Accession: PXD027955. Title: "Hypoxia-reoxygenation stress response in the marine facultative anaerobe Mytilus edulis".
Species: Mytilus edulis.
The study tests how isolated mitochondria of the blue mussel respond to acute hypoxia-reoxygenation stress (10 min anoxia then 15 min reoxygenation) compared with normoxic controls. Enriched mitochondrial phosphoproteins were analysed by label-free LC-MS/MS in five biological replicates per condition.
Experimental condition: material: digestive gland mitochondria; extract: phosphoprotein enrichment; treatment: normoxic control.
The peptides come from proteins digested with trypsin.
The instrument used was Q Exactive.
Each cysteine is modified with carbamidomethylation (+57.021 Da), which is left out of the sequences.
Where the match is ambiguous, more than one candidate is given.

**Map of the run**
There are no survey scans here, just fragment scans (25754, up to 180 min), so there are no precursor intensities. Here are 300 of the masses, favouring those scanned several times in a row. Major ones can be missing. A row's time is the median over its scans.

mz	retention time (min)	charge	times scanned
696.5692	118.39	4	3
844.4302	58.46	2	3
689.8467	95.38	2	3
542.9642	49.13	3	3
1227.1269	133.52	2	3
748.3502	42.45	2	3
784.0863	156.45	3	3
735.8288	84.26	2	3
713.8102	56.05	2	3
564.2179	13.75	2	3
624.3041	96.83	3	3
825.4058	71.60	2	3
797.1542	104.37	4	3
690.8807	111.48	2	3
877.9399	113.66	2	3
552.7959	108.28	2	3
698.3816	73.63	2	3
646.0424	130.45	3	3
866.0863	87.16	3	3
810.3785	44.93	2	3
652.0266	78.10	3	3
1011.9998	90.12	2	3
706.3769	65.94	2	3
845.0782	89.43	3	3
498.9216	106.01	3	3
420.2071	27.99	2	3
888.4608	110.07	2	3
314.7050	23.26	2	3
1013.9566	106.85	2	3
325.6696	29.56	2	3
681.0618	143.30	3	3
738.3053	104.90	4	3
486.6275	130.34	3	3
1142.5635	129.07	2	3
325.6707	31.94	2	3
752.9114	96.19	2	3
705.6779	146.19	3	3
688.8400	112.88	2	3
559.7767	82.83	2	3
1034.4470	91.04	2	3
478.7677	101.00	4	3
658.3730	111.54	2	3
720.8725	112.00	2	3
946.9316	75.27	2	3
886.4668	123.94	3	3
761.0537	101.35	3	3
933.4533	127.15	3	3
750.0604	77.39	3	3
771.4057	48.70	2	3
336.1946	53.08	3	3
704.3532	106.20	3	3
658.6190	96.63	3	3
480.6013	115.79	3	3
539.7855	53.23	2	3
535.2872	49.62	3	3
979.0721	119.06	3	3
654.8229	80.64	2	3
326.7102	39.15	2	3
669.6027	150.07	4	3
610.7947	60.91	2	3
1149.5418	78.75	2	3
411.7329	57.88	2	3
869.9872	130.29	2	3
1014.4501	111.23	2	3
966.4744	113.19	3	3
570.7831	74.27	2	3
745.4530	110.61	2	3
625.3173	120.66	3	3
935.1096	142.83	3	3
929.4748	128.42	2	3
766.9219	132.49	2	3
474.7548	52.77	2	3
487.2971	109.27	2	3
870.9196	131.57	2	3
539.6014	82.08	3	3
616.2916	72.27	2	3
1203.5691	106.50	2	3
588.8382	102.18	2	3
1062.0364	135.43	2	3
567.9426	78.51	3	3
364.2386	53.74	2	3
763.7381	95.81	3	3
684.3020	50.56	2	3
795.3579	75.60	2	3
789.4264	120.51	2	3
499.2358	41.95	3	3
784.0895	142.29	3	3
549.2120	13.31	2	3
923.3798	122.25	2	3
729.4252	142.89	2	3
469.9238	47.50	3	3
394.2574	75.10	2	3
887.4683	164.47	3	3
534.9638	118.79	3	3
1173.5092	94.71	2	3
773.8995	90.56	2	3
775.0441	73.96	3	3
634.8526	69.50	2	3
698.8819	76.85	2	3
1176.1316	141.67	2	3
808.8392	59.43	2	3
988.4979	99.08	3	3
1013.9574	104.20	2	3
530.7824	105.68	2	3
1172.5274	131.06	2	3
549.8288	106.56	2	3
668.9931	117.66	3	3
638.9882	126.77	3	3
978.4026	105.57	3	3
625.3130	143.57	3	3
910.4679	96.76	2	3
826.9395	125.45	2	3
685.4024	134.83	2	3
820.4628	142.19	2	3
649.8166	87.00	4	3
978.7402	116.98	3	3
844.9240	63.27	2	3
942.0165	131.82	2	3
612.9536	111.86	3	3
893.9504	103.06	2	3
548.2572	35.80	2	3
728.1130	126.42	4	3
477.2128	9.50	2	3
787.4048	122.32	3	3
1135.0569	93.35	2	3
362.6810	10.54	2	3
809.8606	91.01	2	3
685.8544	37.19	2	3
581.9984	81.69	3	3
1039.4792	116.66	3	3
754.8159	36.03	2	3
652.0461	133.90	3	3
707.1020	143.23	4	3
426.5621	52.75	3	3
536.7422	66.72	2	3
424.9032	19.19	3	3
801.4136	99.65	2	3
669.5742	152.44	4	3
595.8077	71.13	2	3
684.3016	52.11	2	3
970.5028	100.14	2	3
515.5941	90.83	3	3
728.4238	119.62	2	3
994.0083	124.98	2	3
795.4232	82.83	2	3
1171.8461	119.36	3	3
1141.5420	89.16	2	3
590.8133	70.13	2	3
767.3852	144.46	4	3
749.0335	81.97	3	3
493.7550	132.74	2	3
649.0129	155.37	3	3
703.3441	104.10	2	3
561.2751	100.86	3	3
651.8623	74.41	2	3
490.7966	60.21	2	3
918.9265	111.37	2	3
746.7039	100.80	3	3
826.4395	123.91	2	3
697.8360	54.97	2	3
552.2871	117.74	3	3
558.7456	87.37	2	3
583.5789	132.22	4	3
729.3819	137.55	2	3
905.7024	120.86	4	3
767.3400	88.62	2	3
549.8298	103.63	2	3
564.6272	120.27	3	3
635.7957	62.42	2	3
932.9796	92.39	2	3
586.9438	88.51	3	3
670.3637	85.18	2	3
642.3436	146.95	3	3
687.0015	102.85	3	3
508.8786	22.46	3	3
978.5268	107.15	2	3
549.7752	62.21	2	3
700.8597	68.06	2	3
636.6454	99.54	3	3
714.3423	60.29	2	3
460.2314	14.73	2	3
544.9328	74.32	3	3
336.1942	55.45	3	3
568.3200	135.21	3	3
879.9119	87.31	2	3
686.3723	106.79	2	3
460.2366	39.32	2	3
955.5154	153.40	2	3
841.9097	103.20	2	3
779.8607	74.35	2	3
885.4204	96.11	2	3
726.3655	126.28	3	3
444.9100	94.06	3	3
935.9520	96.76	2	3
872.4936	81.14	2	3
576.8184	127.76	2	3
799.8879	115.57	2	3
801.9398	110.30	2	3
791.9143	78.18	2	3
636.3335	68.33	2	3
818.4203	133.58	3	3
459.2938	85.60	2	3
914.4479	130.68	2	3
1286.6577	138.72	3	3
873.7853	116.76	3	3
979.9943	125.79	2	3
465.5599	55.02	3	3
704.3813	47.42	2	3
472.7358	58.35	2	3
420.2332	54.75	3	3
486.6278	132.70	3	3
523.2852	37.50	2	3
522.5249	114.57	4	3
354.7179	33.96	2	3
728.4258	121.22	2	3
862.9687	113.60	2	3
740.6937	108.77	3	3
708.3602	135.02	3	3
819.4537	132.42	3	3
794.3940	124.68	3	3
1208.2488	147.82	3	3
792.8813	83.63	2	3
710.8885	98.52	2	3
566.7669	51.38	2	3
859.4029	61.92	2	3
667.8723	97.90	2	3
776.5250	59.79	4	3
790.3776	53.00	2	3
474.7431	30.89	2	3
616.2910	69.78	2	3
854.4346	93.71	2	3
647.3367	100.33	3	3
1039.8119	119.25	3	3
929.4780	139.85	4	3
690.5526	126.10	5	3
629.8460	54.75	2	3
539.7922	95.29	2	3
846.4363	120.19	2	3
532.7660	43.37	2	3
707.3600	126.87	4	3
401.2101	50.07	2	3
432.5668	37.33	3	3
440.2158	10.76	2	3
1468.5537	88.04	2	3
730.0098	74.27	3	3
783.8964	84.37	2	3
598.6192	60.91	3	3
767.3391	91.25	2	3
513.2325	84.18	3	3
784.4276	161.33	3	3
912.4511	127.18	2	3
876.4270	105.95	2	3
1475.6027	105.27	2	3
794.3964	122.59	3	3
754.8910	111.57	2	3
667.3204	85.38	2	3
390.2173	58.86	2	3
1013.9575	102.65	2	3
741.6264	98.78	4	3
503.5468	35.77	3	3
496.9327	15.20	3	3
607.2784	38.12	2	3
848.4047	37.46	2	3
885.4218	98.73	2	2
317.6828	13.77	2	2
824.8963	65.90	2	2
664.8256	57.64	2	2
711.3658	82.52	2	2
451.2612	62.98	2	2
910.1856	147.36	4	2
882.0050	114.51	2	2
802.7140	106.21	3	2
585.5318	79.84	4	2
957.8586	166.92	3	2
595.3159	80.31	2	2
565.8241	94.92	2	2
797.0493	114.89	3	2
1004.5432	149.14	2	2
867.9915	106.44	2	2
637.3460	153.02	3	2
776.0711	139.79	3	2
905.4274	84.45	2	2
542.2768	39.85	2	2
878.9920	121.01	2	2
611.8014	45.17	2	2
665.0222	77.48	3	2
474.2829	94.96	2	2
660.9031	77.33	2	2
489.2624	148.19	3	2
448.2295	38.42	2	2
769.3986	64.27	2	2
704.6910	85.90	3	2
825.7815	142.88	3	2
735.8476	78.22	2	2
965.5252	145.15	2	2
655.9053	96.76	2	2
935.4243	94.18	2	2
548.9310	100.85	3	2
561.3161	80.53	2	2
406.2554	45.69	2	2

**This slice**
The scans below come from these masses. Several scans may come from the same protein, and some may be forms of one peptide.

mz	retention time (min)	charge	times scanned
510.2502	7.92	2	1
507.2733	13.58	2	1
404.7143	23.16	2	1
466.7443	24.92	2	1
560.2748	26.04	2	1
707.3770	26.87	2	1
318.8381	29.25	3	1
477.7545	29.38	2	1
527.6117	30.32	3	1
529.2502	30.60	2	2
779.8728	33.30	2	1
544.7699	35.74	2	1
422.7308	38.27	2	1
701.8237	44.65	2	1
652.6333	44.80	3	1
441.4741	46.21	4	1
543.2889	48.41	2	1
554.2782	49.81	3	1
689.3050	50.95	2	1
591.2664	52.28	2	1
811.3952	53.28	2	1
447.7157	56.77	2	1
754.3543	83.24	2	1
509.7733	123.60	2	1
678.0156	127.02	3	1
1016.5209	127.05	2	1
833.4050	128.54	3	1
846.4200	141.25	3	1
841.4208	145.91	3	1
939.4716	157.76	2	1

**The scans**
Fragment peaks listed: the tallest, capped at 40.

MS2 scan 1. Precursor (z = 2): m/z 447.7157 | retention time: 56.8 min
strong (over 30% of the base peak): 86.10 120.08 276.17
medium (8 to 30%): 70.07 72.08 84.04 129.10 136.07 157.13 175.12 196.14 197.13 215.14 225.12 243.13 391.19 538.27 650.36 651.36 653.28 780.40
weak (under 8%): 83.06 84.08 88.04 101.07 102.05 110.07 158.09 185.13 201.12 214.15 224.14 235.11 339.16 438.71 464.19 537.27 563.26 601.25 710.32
Candidate peptides:
1. QLDFDTR 90%
Source protein: SHC1 (MEDL_68939, A0A8S3VSM9)
Fragment assignments:
mz,ion
86.10,Imm-L/I
276.17,y2
120.08,Imm-F
653.28,y5
175.12,y1
84.04,Imm-Q-NH3
391.19,y3
225.12,b2-NH3
214.15,a2
601.25,b5-H2O
158.09,y1-NH3
101.07,a1
88.04,Imm-D
339.16,b3-H2O
224.14,b2-H2O
438.71,precursor-H2O^2+

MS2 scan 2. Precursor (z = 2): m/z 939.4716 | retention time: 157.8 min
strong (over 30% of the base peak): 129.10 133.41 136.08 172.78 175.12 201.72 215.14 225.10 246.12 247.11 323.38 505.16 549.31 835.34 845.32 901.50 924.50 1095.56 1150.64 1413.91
Candidate peptides: unidentified

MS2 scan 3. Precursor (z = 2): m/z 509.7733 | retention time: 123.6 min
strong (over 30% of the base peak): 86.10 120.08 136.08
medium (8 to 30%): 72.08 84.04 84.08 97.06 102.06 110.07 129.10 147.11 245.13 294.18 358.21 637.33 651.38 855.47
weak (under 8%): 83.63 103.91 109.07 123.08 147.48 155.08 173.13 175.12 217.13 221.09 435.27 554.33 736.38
Candidate peptides:
1. YGFPFLFK 99%
Source protein: DNAH (MEDL_730, A0A8S3PPL8)
Fragment assignments:
mz,ion
120.08,Imm-F
136.08,Imm-Y
86.10,Imm-L/I
651.38,y5
245.13,int FP
84.08,Imm-K-NH3
147.11,y1
294.18,y2
129.10,y1-H2O
855.47,y7
358.21,int PFL
217.13,int FP-CO
221.09,b2
554.33,y4

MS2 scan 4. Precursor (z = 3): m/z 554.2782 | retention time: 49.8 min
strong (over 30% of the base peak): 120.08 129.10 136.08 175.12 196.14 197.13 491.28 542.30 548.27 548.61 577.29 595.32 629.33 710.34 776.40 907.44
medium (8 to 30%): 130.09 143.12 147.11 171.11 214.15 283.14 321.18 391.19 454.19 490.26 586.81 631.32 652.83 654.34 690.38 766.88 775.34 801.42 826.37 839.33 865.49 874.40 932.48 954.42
Candidate peptides:
1. QLDDTRNQLSVSER 99%
Source protein: Paramyosin (MEDL_24660, A0A8S3RM96)
Fragment assignments:
mz,ion
595.32,y10^2+
577.29,y5
175.12,y1
710.34,y12^2+
548.61,precursor-NH3^3+
548.27,precursor-H2O^3+
690.38,y6
391.19,y3
490.26,y4
954.42,b8-NH3
652.83,y11^2+
214.15,a2
454.19,b4-H2O
586.81,y10-NH3^2+
766.88,y13^2+
826.37,b7-NH3
801.42,y7-NH3
932.48,y8

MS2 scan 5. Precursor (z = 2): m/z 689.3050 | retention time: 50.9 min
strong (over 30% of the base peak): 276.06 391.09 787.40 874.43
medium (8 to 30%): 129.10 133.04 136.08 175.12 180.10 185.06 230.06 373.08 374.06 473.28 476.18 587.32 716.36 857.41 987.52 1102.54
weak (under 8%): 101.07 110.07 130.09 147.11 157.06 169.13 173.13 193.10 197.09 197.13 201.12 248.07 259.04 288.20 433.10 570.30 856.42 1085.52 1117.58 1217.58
Candidate peptides:
1. CDDLSAENGQLR 99%
Source protein: Paramyosin (MEDL_24660, A0A8S3RM96)
Fragment assignments:
mz,ion
874.43,y8
391.09,b3
787.40,y7
276.06,b2
716.36,y6
987.52,y9
1102.54,y10
587.32,y5
133.04,a1
175.12,y1
473.28,y4
373.08,b3-H2O
857.41,y8-NH3
856.42,y8-H2O
201.12,int LS
1217.58,y11
570.30,y5-NH3
248.07,a2
288.20,y2
101.07,Imm-Q
173.13,int LS-CO
1085.52,y10-NH3

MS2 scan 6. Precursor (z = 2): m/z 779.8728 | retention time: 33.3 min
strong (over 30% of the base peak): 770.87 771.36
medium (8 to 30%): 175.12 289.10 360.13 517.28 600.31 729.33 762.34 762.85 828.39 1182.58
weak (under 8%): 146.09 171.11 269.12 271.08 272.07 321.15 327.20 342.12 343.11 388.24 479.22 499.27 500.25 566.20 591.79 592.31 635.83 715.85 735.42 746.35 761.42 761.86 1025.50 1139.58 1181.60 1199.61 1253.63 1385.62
Candidate peptides:
1. QCAPSGIVGGDEGRR 99%
Source protein: UPAR/Ly6 domain-containing protein qvr (MEDL_29664, A0A8S3S9U9)
Fragment assignments:
mz,ion
771.36,precursor-NH3^2+
770.87,precursor-H2O^2+
175.12,y1
517.28,y4
600.31,y12^2+
1182.58,y12-NH3
289.10,b2
729.33,y7-NH3
360.13,b3
828.39,y8-NH3
1199.61,y12
635.83,y13^2+
591.79,y12-NH3^2+
342.12,b3-H2O
271.08,b2-H2O
343.11,b3-NH3
500.25,y4-NH3
327.20,int GIVG
388.24,y3
272.07,b2-NH3
1253.63,y13-NH3
746.35,y7
171.11,int GI
1181.60,y12-H2O
499.27,y4-H2O
715.85,y14^2+

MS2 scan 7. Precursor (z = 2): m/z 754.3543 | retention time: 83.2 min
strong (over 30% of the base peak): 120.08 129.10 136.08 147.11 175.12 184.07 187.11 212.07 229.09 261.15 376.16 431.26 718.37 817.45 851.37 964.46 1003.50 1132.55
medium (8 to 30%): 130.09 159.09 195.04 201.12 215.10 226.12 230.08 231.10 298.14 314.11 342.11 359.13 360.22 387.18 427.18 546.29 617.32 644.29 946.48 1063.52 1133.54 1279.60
Candidate peptides: none found

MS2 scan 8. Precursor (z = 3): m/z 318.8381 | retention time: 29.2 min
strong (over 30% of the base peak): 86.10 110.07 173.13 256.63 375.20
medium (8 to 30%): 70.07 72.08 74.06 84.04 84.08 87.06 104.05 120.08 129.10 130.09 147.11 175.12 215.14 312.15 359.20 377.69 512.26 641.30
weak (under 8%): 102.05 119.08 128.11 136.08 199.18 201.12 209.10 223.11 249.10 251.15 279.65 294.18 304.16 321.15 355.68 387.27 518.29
Candidate peptides:
1. SLLEHAER 99%
Source protein: Paramyosin (MEDL_24660, A0A8S3RM96)
Fragment assignments:
mz,ion
86.10,Imm-L/I
173.13,a2
256.63,y4^2+
110.07,Imm-H
375.20,y3
512.26,y4
175.12,y1
641.30,y5
312.15,y5-H2O^2+
377.69,y6^2+
84.04,Imm-E-H2O
304.16,y2
209.10,int HA
321.15,y5^2+
201.12,b2
102.05,Imm-E

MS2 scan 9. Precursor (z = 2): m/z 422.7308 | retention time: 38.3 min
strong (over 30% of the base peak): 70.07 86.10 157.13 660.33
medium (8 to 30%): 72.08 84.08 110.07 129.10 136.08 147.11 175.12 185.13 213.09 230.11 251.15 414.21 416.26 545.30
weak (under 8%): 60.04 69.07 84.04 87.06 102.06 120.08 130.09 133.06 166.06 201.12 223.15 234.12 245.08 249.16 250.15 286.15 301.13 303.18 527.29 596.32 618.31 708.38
Candidate peptides:
1. AIDELQR 99%
Source protein: Paramyosin (MEDL_24660, A0A8S3RM96)
Fragment assignments:
mz,ion
86.10,Imm-L/I
157.13,a2
660.33,y5
414.21,precursor-NH3^2+
545.30,y4
175.12,y1
416.26,y3
185.13,b2
286.15,y2-NH3
245.08,int DE
527.29,y4-H2O
303.18,y2
84.04,Imm-E-H2O
102.06,Imm-E

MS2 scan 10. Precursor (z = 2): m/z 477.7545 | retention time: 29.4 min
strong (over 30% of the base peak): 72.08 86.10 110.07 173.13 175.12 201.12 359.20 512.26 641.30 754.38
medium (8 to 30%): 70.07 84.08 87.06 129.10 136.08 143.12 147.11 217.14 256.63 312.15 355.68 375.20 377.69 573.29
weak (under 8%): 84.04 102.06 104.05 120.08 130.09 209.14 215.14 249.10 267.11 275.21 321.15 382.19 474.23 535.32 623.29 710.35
The same neutral mass as scan 8, at another charge and at about the same time. Shared peaks include scan 8's b2, y1, y3, y4, y4^2+, y5, y5^2+ and y6^2+.
Candidate peptides:
1. SLLEHAER 99%
Source protein: Paramyosin (MEDL_24660, A0A8S3RM96)
Fragment assignments:
mz,ion
173.13,a2
86.10,Imm-L/I
641.30,y5
512.26,y4
754.38,y6
201.12,b2
110.07,Imm-H
175.12,y1
256.63,y4^2+
375.20,y3
377.69,y6^2+
312.15,y5-H2O^2+
102.06,Imm-E
84.04,Imm-E-H2O
623.29,y5-H2O
267.11,int EH
321.15,y5^2+
249.10,int EH-H2O

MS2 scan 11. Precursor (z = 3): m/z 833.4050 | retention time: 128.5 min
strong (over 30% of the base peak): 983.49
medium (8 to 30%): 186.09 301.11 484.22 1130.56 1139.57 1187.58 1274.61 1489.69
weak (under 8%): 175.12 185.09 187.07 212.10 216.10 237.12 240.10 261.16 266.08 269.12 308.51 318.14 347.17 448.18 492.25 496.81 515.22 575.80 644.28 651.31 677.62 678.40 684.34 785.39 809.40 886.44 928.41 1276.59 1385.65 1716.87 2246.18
Candidate peptides:
1. NADFLATYLSQSGFPTTSIHGDR 99%
Source protein: RNA helicase (MEDL_57412, A0A8S3UNF0)
Fragment assignments:
mz,ion
983.49,y9
1274.61,y12
1187.58,y11
1489.69,y14
484.22,y4
186.09,b2
301.11,b3
1130.56,y10
684.34,y6
492.25,y9^2+
785.39,y7
1385.65,y13-NH3
886.44,y8
347.17,y3
216.10,int SQ
175.12,y1
448.18,b4
261.16,int FL
187.07,int AD

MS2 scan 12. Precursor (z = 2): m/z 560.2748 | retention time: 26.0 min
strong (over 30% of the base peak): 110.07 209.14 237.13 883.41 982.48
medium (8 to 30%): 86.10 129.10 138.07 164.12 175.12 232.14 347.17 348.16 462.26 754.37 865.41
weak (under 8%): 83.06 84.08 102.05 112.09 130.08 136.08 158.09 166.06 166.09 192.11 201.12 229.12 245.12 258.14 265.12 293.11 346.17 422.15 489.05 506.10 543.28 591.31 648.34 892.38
Candidate peptides:
1. HVEYEVTSR 99%
Source protein: SNX8 (MEDL_64588, A0A8S3VHE9)
Fragment assignments:
mz,ion
110.07,Imm-H
883.41,y7
209.14,a2
237.13,b2
982.48,y8
754.37,y6
175.12,y1
348.16,b3-H2O
865.41,y7-H2O
462.26,y4
201.12,int VT
346.17,y3-NH3
591.31,y5
102.05,Imm-E
265.12,int EY-CO
245.12,y2-NH3
229.12,int VE
158.09,y1-NH3
136.08,Imm-Y
293.11,int EY
422.15,int EYE
112.09,Imm-R-NH3

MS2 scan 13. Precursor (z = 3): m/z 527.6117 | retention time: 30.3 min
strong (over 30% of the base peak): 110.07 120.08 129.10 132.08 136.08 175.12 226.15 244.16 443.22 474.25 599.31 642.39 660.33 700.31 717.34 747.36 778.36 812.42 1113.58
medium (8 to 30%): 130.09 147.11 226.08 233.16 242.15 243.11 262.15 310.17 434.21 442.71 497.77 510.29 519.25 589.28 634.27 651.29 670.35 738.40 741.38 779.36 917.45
Candidate peptides:
1. NQPKPVTVQDPTEK 99%
Source protein: SHC1 (MEDL_68939, A0A8S3VSM9)
Fragment assignments:
mz,ion
474.25,y4
129.10,y1-H2O
1113.58,y10
717.34,y6
700.31,y6-NH3
147.11,y1
226.08,b2-NH3
917.45,y8
130.09,y1-NH3
589.28,y5
243.11,b2

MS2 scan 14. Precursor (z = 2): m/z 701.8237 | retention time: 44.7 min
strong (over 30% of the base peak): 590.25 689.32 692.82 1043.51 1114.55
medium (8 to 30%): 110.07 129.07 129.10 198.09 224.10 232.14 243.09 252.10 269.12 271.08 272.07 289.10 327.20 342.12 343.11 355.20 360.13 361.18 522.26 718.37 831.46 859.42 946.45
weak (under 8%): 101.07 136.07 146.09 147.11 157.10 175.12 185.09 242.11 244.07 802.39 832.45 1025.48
Against scan 6, the neutral mass is about 156.10 Da lighter. Shared peaks include scan 6's b2, b3 and y1. Shifted by that mass, divided by the ion's charge: scan 6's y3 to 232.14 (y2 here), y4 to 361.18 (y3 here), y7 to 590.25 (y6 here), y12 to 1043.51 (y11 here), y12^2+ to 522.26 (y11^2+ here).
Candidate peptides:
1. QCAPSGIVGGDEGR 99%
Source protein: UPAR/Ly6 domain-containing protein qvr (MEDL_29664, A0A8S3S9U9)
Fragment assignments:
mz,ion
1043.51,y11
689.32,y7
590.25,y6
1114.55,y12
692.82,precursor-H2O^2+
271.08,b2-H2O
946.45,y10
859.42,y9
361.18,y3
289.10,b2
360.13,b3
272.07,b2-NH3
129.10,int VG-CO
327.20,int GIVG
342.12,b3-H2O
522.26,y11^2+
224.10,int PSG-H2O
343.11,b3-NH3
232.14,y2
355.20,int PSGI
101.07,a1
157.10,int VG
242.11,int PSG
175.12,y1
185.09,int PS
802.39,y8

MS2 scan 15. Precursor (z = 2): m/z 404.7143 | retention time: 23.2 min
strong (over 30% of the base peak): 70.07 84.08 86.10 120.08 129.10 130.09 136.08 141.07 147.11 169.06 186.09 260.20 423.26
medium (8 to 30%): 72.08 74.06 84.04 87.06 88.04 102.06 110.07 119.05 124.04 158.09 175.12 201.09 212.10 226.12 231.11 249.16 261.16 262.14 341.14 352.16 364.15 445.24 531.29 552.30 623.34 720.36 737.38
Candidate peptides:
1. ANAEYLK 99%
Source protein: Paramyosin (MEDL_24660, A0A8S3RM96)
Fragment assignments:
mz,ion
136.08,Imm-Y
129.10,y1-H2O
147.11,y1
86.10,Imm-L/I
84.08,Imm-K-NH3
130.09,y1-NH3
186.09,b2
423.26,y3
260.20,y2
169.06,b2-NH3
623.34,y5
84.04,Imm-E-H2O
364.15,int AEY
102.06,Imm-E
158.09,a2
201.09,int AE
720.36,y6-NH3
552.30,y4
87.06,Imm-N
737.38,y6

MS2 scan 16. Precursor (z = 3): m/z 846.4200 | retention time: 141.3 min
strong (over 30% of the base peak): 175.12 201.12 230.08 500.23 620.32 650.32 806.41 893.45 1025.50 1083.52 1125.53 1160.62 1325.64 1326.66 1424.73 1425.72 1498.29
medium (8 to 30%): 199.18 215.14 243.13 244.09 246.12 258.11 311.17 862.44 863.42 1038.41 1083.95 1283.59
Candidate peptides:
1. TPTYGDLNHLVSLTMSGVTTCLR via the M+1 peak 85%
2. TPTYGDLN(deam)HLVSLTMSGVTTCLR 5%
A deamidated peptide is hard to tell from a heavier isotope of the unmodified one.
Source protein: a variant or close relative of Tubulin beta chain (MEDL_13752, A0A8S3QW63)
Fragment assignments, assuming the first:
mz,ion
1125.53,y10
893.45,y8
1425.72,y13 isotope
806.41,y7
1325.64,y12
175.12,y1
1424.73,y13
201.12,int SL
650.32,y5
500.23,b9^2+
215.14,int LT

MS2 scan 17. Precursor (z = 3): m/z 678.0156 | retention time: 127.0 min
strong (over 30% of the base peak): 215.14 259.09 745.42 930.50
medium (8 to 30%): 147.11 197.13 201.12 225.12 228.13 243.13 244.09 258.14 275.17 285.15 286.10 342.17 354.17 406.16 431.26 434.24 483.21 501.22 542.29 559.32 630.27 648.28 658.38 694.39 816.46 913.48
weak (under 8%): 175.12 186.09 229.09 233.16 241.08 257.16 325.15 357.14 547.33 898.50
Candidate peptides:
1. EIEEFLNNINASVQGVQK 99%
Source protein: APPL1 (MEDL_13480, A0A8S3QWJ6)
Fragment assignments:
mz,ion
930.50,y9
745.42,y7
259.09,int EE
215.14,a2
431.26,y4
658.38,y6
228.13,int LN
559.32,y5
816.46,y8
542.29,y5-NH3
354.17,b3-H2O
648.28,b5
483.21,b4-H2O
147.11,y1
258.14,y2-NH3
285.15,int VQG
275.17,y2
342.17,int LNN
406.16,int EEF
630.27,b5-H2O
243.13,b2
501.22,b4
913.48,y9-NH3
225.12,b2-H2O
229.09,int NN
186.09,int NA
257.16,y2-H2O
241.08,int EE-H2O

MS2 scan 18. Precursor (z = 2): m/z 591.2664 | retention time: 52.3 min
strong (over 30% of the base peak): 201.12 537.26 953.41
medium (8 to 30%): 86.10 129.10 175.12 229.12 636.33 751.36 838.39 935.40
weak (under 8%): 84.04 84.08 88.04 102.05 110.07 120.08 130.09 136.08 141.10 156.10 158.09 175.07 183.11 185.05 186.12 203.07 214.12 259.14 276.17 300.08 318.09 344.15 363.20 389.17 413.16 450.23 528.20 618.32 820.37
Candidate peptides:
1. DLDSDVSSSTR 99%
Source protein: Paramyosin (MEDL_24660, A0A8S3RM96)
Fragment assignments:
mz,ion
201.12,a2
953.41,y9
537.26,y5
636.33,y6
838.39,y8
86.10,Imm-L/I
229.12,b2
751.36,y7
175.12,y1
935.40,y9-H2O
344.15,b3
450.23,y4
318.09,int DSD
300.08,int DSD-H2O
88.04,a1
203.07,int DS
363.20,y3
185.05,int DS-H2O
158.09,y1-NH3
276.17,y2
259.14,y2-NH3
820.37,y8-H2O
618.32,y6-H2O
528.20,b5-H2O
389.17,int SDVS
413.16,b4-H2O
175.07,int SS

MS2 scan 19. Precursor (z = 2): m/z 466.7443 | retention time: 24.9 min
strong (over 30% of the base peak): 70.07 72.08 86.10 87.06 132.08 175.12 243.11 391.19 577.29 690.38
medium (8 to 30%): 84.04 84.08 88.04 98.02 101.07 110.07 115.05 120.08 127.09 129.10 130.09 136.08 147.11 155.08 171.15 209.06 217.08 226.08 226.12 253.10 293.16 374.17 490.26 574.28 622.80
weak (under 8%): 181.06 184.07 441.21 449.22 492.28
Relative to scan 4, this peptide measures about 728.34 Da lighter. The peaks in common include that scan's y1, y3, y4, y5 and y6.
Candidate peptides:
1. NQLSVSER 99%
Source protein: Paramyosin (MEDL_24660, A0A8S3RM96)
Fragment assignments:
mz,ion
577.29,y5
690.38,y6
86.10,Imm-L/I
175.12,y1
243.11,b2
87.06,a1
72.08,Imm-V
391.19,y3
226.08,b2-NH3
490.26,y4
84.04,Imm-E-H2O
374.17,y3-NH3
217.08,int SE
101.07,Imm-Q

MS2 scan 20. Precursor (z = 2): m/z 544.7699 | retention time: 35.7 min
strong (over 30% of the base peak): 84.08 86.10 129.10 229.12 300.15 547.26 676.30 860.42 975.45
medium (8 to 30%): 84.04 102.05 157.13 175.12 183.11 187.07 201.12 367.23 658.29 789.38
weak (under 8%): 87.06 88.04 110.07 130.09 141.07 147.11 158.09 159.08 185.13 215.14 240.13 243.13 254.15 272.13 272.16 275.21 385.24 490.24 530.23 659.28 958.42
Candidate peptides:
1. IDALEGSNNR 99%
Source protein: Paramyosin (MEDL_24660, A0A8S3RM96)
Fragment assignments:
mz,ion
86.10,Imm-L/I
676.30,y6
229.12,b2
547.26,y5
300.15,b3
860.42,y8
975.45,y9
789.38,y7
201.12,a2
84.04,Imm-E-H2O
157.13,int AL-CO
102.05,Imm-E
175.12,y1
187.07,int DA
658.29,y6-H2O
490.24,y4
185.13,int AL
243.13,int LE
272.16,a3
530.23,y5-NH3
159.08,int DA-CO
272.13,y2-NH3
88.04,Imm-D
158.09,y1-NH3
87.06,Imm-N
958.42,y9-NH3
215.14,int LE-CO

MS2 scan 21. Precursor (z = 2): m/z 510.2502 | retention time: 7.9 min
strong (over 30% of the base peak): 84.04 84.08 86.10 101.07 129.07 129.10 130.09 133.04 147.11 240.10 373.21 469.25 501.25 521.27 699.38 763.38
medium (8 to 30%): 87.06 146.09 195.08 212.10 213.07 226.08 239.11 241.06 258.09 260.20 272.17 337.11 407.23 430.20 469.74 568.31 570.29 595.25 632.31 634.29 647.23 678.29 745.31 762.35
Candidate peptides:
1. QQNQNM(ox)LK 99%
Source protein: Protein odr-4 homolog (MEDL_40987, A0A8S3TBL0)
Fragment assignments:
mz,ion
84.04,Imm-Q-NH3
147.11,y1
129.10,y1-H2O
84.08,Imm-K-NH3
130.09,y1-NH3
240.10,b2-NH3
101.07,a1
699.38,y6-CH4SO
501.25,precursor-H2O^2+
763.38,y6
521.27,y4
86.10,Imm-L/I
260.20,y2
595.25,b5-H2O
407.23,y3
239.11,b2-H2O
87.06,Imm-N
632.31,y5-NH3
Another precursor seems to contribute: CPQM(ox)NPEK (2+, m/z 510.22): b2 258.09, y3 373.21, y5 634.29, b5 647.23, y6 762.35

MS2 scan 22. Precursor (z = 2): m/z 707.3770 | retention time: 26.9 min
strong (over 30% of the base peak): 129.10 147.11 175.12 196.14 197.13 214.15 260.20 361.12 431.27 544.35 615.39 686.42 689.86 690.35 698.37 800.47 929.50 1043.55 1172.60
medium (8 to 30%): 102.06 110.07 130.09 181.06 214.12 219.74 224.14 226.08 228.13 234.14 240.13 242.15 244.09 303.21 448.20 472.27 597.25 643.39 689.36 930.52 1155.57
Candidate peptides:
1. QLENENAALQKR 99%
Source protein: Paramyosin (MEDL_24660, A0A8S3RM96)
Fragment assignments:
mz,ion
1172.60,y10
698.37,precursor-H2O^2+
1043.55,y9
800.47,y7
214.15,a2
686.42,y6
175.12,y1
929.50,y8
544.35,y4
615.39,y5
431.27,y3
244.09,int EN
303.21,y2
597.25,b5-NH3
242.15,b2
1155.57,y10-NH3
102.06,Imm-E
224.14,b2-H2O
226.08,int EN-H2O

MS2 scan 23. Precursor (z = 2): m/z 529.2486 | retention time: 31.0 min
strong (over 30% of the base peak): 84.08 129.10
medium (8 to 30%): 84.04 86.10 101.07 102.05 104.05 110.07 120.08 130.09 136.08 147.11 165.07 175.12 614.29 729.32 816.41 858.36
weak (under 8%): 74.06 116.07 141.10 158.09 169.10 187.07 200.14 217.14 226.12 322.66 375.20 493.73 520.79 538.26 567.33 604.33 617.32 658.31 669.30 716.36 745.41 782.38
Candidate peptides:
1. M(ox)QLMYNNK 90%
Source protein: Saccharopine dehydrogenase-like oxidoreductase (MEDL_48188, A0A8S3TPZ8)
Fragment assignments:
mz,ion
129.10,y1-H2O
84.08,Imm-K-NH3
86.10,Imm-L/I
136.08,Imm-Y
147.11,y1
84.04,Imm-Q-NH3
130.09,y1-NH3
104.05,Imm-M
101.07,Imm-Q
538.26,y4
375.20,y3
669.30,y5
782.38,y6

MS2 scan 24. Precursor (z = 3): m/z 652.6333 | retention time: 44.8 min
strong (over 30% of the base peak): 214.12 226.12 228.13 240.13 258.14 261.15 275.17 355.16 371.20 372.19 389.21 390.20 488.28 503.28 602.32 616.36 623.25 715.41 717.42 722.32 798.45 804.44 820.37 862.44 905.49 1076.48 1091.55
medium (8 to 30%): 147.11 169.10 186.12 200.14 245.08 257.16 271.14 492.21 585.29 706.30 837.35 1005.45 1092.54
Candidate peptides:
1. M(ox)SMKEVDEQM(ox)LNVQNK 55%
2. MSM(ox)KEVDEQM(ox)LNVQNK 45%
The peaks do not settle the modification site.
Source protein: Tubulin beta chain (MEDL_13752, A0A8S3QW63)
Fragment assignments, assuming the first:
mz,ion
715.41,y6
602.32,y5
372.19,y3-NH3
261.15,y2
488.28,y4
862.44,y7
798.45,y7-CH4SO
389.21,y3
371.20,y3-H2O
722.32,b6
623.25,b5
837.35,b7
147.11,y1
Another precursor seems to contribute: VNGETSTIIDQK (2+, m/z 652.84): b2 214.12, b3 271.14, y2 275.17, y3 390.20, y4 503.28, y5 616.36, y7 804.44, y8 905.49, y10 1091.55

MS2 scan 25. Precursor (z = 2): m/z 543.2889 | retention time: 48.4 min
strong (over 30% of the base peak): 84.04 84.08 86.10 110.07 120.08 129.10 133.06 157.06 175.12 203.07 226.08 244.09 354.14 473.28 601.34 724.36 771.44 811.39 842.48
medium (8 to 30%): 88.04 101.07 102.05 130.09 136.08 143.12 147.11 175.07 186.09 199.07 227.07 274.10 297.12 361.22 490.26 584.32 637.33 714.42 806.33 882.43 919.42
Candidate peptides:
1. ENAGLQNALR 99%
Source protein: Paramyosin (MEDL_24660, A0A8S3RM96)
Fragment assignments:
mz,ion
86.10,Imm-L/I
601.34,y5
771.44,y7
175.12,y1
842.48,y8
226.08,b2-H2O
84.04,Imm-E-H2O
354.14,b4-H2O
244.09,b2
473.28,y4
297.12,b3-H2O
102.05,a1
714.42,y6
227.07,b2-NH3
101.07,Imm-Q
186.09,int NA

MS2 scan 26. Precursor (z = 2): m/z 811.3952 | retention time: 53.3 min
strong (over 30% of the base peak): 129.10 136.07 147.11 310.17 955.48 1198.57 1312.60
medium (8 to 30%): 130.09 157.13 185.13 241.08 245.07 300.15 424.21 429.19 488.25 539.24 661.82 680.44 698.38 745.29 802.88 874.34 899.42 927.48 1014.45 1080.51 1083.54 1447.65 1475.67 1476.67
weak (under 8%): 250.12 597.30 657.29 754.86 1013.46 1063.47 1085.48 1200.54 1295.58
Candidate peptides:
1. LADELRQEQDNYK 99%
Source protein: Paramyosin (MEDL_24660, A0A8S3RM96)
Fragment assignments:
mz,ion
1198.57,b10
1312.60,b11
129.10,y1-H2O
310.17,y2
136.07,Imm-Y
147.11,y1
955.48,b8
424.21,y3
1083.54,b9
802.88,precursor-NH3^2+
130.09,y1-NH3
157.13,a2
661.82,y10^2+
698.38,b6
185.13,b2
927.48,a8
1476.67,b12 isotope
1475.67,b12
300.15,b3
1080.51,y8
245.07,int DE
539.24,y4
429.19,b4
597.30,y9^2+
1295.58,b11-NH3
754.86,y12^2+
1063.47,y8-NH3

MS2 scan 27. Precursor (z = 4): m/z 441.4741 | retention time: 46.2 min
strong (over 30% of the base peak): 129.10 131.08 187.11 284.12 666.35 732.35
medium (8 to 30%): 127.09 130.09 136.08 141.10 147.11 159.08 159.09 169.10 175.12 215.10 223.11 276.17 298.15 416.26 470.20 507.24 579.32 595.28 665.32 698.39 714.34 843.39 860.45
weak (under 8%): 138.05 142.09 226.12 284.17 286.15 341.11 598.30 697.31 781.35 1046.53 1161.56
Candidate peptides:
1. SAFKPADWKPQSGSEK 99%
Source protein: Protein odr-4 homolog (MEDL_40987, A0A8S3TBL0)
Fragment assignments:
mz,ion
129.10,y1-H2O
732.35,y7
131.08,a2
284.12,int PAD
665.32,y12^2+
507.24,y5
159.09,Imm-W
860.45,y8
147.11,y1
714.34,y7-H2O
130.09,y1-NH3
470.20,int PADW
159.08,b2
1046.53,y9
598.30,int PADWK
1161.56,y10

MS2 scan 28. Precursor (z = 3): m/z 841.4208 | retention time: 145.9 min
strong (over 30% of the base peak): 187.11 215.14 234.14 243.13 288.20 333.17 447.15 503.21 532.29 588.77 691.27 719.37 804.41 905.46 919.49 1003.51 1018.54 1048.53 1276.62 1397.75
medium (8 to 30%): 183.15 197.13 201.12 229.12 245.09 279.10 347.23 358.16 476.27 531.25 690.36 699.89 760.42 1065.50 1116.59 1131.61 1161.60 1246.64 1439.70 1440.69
Candidate peptides:
1. DVPM(ox)SDPFKLEDLLTNDVEISK via the M+1 peak 85%
2. something else 15%
Source protein: DNAH (MEDL_730, A0A8S3PPL8)
Fragment assignments:
mz,ion
905.46,y8
447.15,int PM(ox)SD
1018.54,y9
187.11,a2
691.27,int PM(ox)SDPF
234.14,y2
804.41,y7
1131.61,y10
1439.70,b13-CH4SO
690.36,y6
347.23,y3
476.27,y4
358.16,int LED
1246.64,y11

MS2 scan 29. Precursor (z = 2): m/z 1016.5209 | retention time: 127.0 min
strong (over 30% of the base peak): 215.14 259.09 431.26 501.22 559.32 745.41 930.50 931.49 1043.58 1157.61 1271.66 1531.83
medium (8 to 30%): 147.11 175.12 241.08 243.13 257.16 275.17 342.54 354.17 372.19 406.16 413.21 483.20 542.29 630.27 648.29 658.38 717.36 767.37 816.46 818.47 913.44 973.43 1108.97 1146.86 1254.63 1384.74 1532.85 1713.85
The same neutral mass as scan 17, in a different charge state and at about the same time. Recurring here: scan 17's y1, y2, y4, y5, y6, y7, y8 and y9.
Candidate peptides:
1. EIEEFLNNINASVQGVQK 99%
Source protein: APPL1 (MEDL_13480, A0A8S3QWJ6)
Fragment assignments:
mz,ion
930.50,y9
431.26,y4
259.09,int EE
559.32,y5
1271.66,y12
745.41,y7
1043.58,y10
1157.61,y11
501.22,b4
1531.83,y14
215.14,a2
1254.63,y12-NH3
816.46,y8
1384.74,y13
542.29,y5-NH3
372.19,int NASV
658.38,y6
483.20,b4-H2O
354.17,b3-H2O
630.27,b5-H2O
275.17,y2
257.16,y2-H2O
241.08,int EE-H2O
243.13,b2
147.11,y1
648.29,b5
413.21,int NINA

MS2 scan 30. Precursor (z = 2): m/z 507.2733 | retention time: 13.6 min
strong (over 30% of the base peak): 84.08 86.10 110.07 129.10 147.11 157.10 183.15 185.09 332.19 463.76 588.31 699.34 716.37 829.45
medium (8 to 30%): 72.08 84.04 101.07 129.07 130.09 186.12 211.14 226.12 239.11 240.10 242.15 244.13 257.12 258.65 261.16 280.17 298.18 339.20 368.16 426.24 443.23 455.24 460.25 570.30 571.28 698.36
Candidate peptides:
1. SPLQQQANK 99%
Source protein: APPL1 (MEDL_13480, A0A8S3QWJ6)
Fragment assignments:
mz,ion
157.10,a2
129.10,y1-H2O
86.10,Imm-L/I
185.09,b2
84.08,Imm-K-NH3
829.45,y7
699.34,y6-NH3
716.37,y6
463.76,y8^2+
588.31,y5
147.11,y1
183.15,int PL-CO
332.19,y3
101.07,Imm-Q
261.16,y2
84.04,Imm-Q-NH3
571.28,y5-NH3
130.09,y1-NH3
257.12,int QQ
298.18,b3
280.17,b3-H2O
211.14,int PL
460.25,y4
244.13,y2-NH3
443.23,y4-NH3
426.24,b4
339.20,int PLQ
455.24,y8-NH3^2+
242.15,int LQ

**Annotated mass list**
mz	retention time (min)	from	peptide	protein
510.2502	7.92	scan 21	QQNQNM(ox)LK	Protein odr-4 homolog (A0A8S3TBL0)
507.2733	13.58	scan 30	SPLQQQANK	APPL1 (A0A8S3QWJ6)
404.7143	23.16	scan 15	ANAEYLK	Paramyosin (A0A8S3RM96)
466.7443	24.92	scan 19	NQLSVSER	Paramyosin (A0A8S3RM96)
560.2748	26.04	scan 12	HVEYEVTSR	SNX8 (A0A8S3VHE9)
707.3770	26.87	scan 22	QLENENAALQKR	Paramyosin (A0A8S3RM96)
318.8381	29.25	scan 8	SLLEHAER	Paramyosin (A0A8S3RM96)
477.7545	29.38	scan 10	SLLEHAER	Paramyosin (A0A8S3RM96)
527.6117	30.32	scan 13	NQPKPVTVQDPTEK	SHC1 (A0A8S3VSM9)
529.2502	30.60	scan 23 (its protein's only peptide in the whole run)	M(ox)QLMYNNK	Saccharopine dehydrogenase-like oxidoreductase (A0A8S3TPZ8) (rests on one peptide)
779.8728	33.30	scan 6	QCAPSGIVGGDEGRR	UPAR/Ly6 domain-containing protein qvr (A0A8S3S9U9)
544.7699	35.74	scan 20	IDALEGSNNR	Paramyosin (A0A8S3RM96)
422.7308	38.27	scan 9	AIDELQR	Paramyosin (A0A8S3RM96)
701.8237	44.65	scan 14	QCAPSGIVGGDEGR	UPAR/Ly6 domain-containing protein qvr (A0A8S3S9U9)
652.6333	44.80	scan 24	M(ox)SMKEVDEQM(ox)LNVQNK (site uncertain)	Tubulin beta chain (A0A8S3QW63)
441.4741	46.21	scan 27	SAFKPADWKPQSGSEK	Protein odr-4 homolog (A0A8S3TBL0)
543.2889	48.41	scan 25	ENAGLQNALR	Paramyosin (A0A8S3RM96)
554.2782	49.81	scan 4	QLDDTRNQLSVSER	Paramyosin (A0A8S3RM96)
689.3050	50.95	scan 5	CDDLSAENGQLR	Paramyosin (A0A8S3RM96)
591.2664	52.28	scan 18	DLDSDVSSSTR	Paramyosin (A0A8S3RM96)
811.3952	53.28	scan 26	LADELRQEQDNYK	Paramyosin (A0A8S3RM96)
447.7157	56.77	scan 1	QLDFDTR	SHC1 (A0A8S3VSM9)
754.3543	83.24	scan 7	unknown	-
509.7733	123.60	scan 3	YGFPFLFK	DNAH (A0A8S3PPL8)
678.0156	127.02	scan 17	EIEEFLNNINASVQGVQK	APPL1 (A0A8S3QWJ6)
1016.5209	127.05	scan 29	EIEEFLNNINASVQGVQK	APPL1 (A0A8S3QWJ6)
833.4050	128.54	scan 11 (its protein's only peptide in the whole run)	NADFLATYLSQSGFPTTSIHGDR	RNA helicase (A0A8S3UNF0) (rests on one peptide)
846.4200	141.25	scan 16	TPTYGDLNHLVSLTMSGVTTCLR via the M+1 peak	a variant or close relative of Tubulin beta chain (A0A8S3QW63)
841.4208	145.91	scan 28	DVPM(ox)SDPFKLEDLLTNDVEISK via the M+1 peak	DNAH (A0A8S3PPL8)
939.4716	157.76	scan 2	unknown	-

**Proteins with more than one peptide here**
- Scans 1 and 13: 2 peptides of SHC1 (MEDL_68939, A0A8S3VSM9). These scans cover residues 66-72 and 204-217 of its 355 residues.
- Scans 3 and 28: 2 peptides of DNAH (MEDL_730, A0A8S3PPL8). These scans cover residues 772-793 and 861-868 of its 1872 residues.
- Scans 4, 5, 8, 9, 10, 15, 18, 19, 20, 22, 25 and 26: 11 peptides of Paramyosin (MEDL_24660, A0A8S3RM96). These scans cover residues 7-17, 175-184, 374-397, 427-436, 519-525, 562-568, 590-603, 617-624 and 692-704 of its 869 residues.
- Scans 6 and 14: 2 peptides of UPAR/Ly6 domain-containing protein qvr (MEDL_29664, A0A8S3S9U9). These scans cover residues 109-123 of its 312 residues.
- Scans 16 and 24: 2 peptides of Tubulin beta chain (MEDL_13752, A0A8S3QW63) or of its close relatives.
- Scans 17, 29 and 30: 2 peptides of APPL1 (MEDL_13480, A0A8S3QWJ6). These scans cover residues 222-239 and 388-396 of its 484 residues.
- Scans 21 and 27: 2 peptides of Protein odr-4 homolog (MEDL_40987, A0A8S3TBL0). These scans cover residues 167-182 and 202-209 of its 454 residues.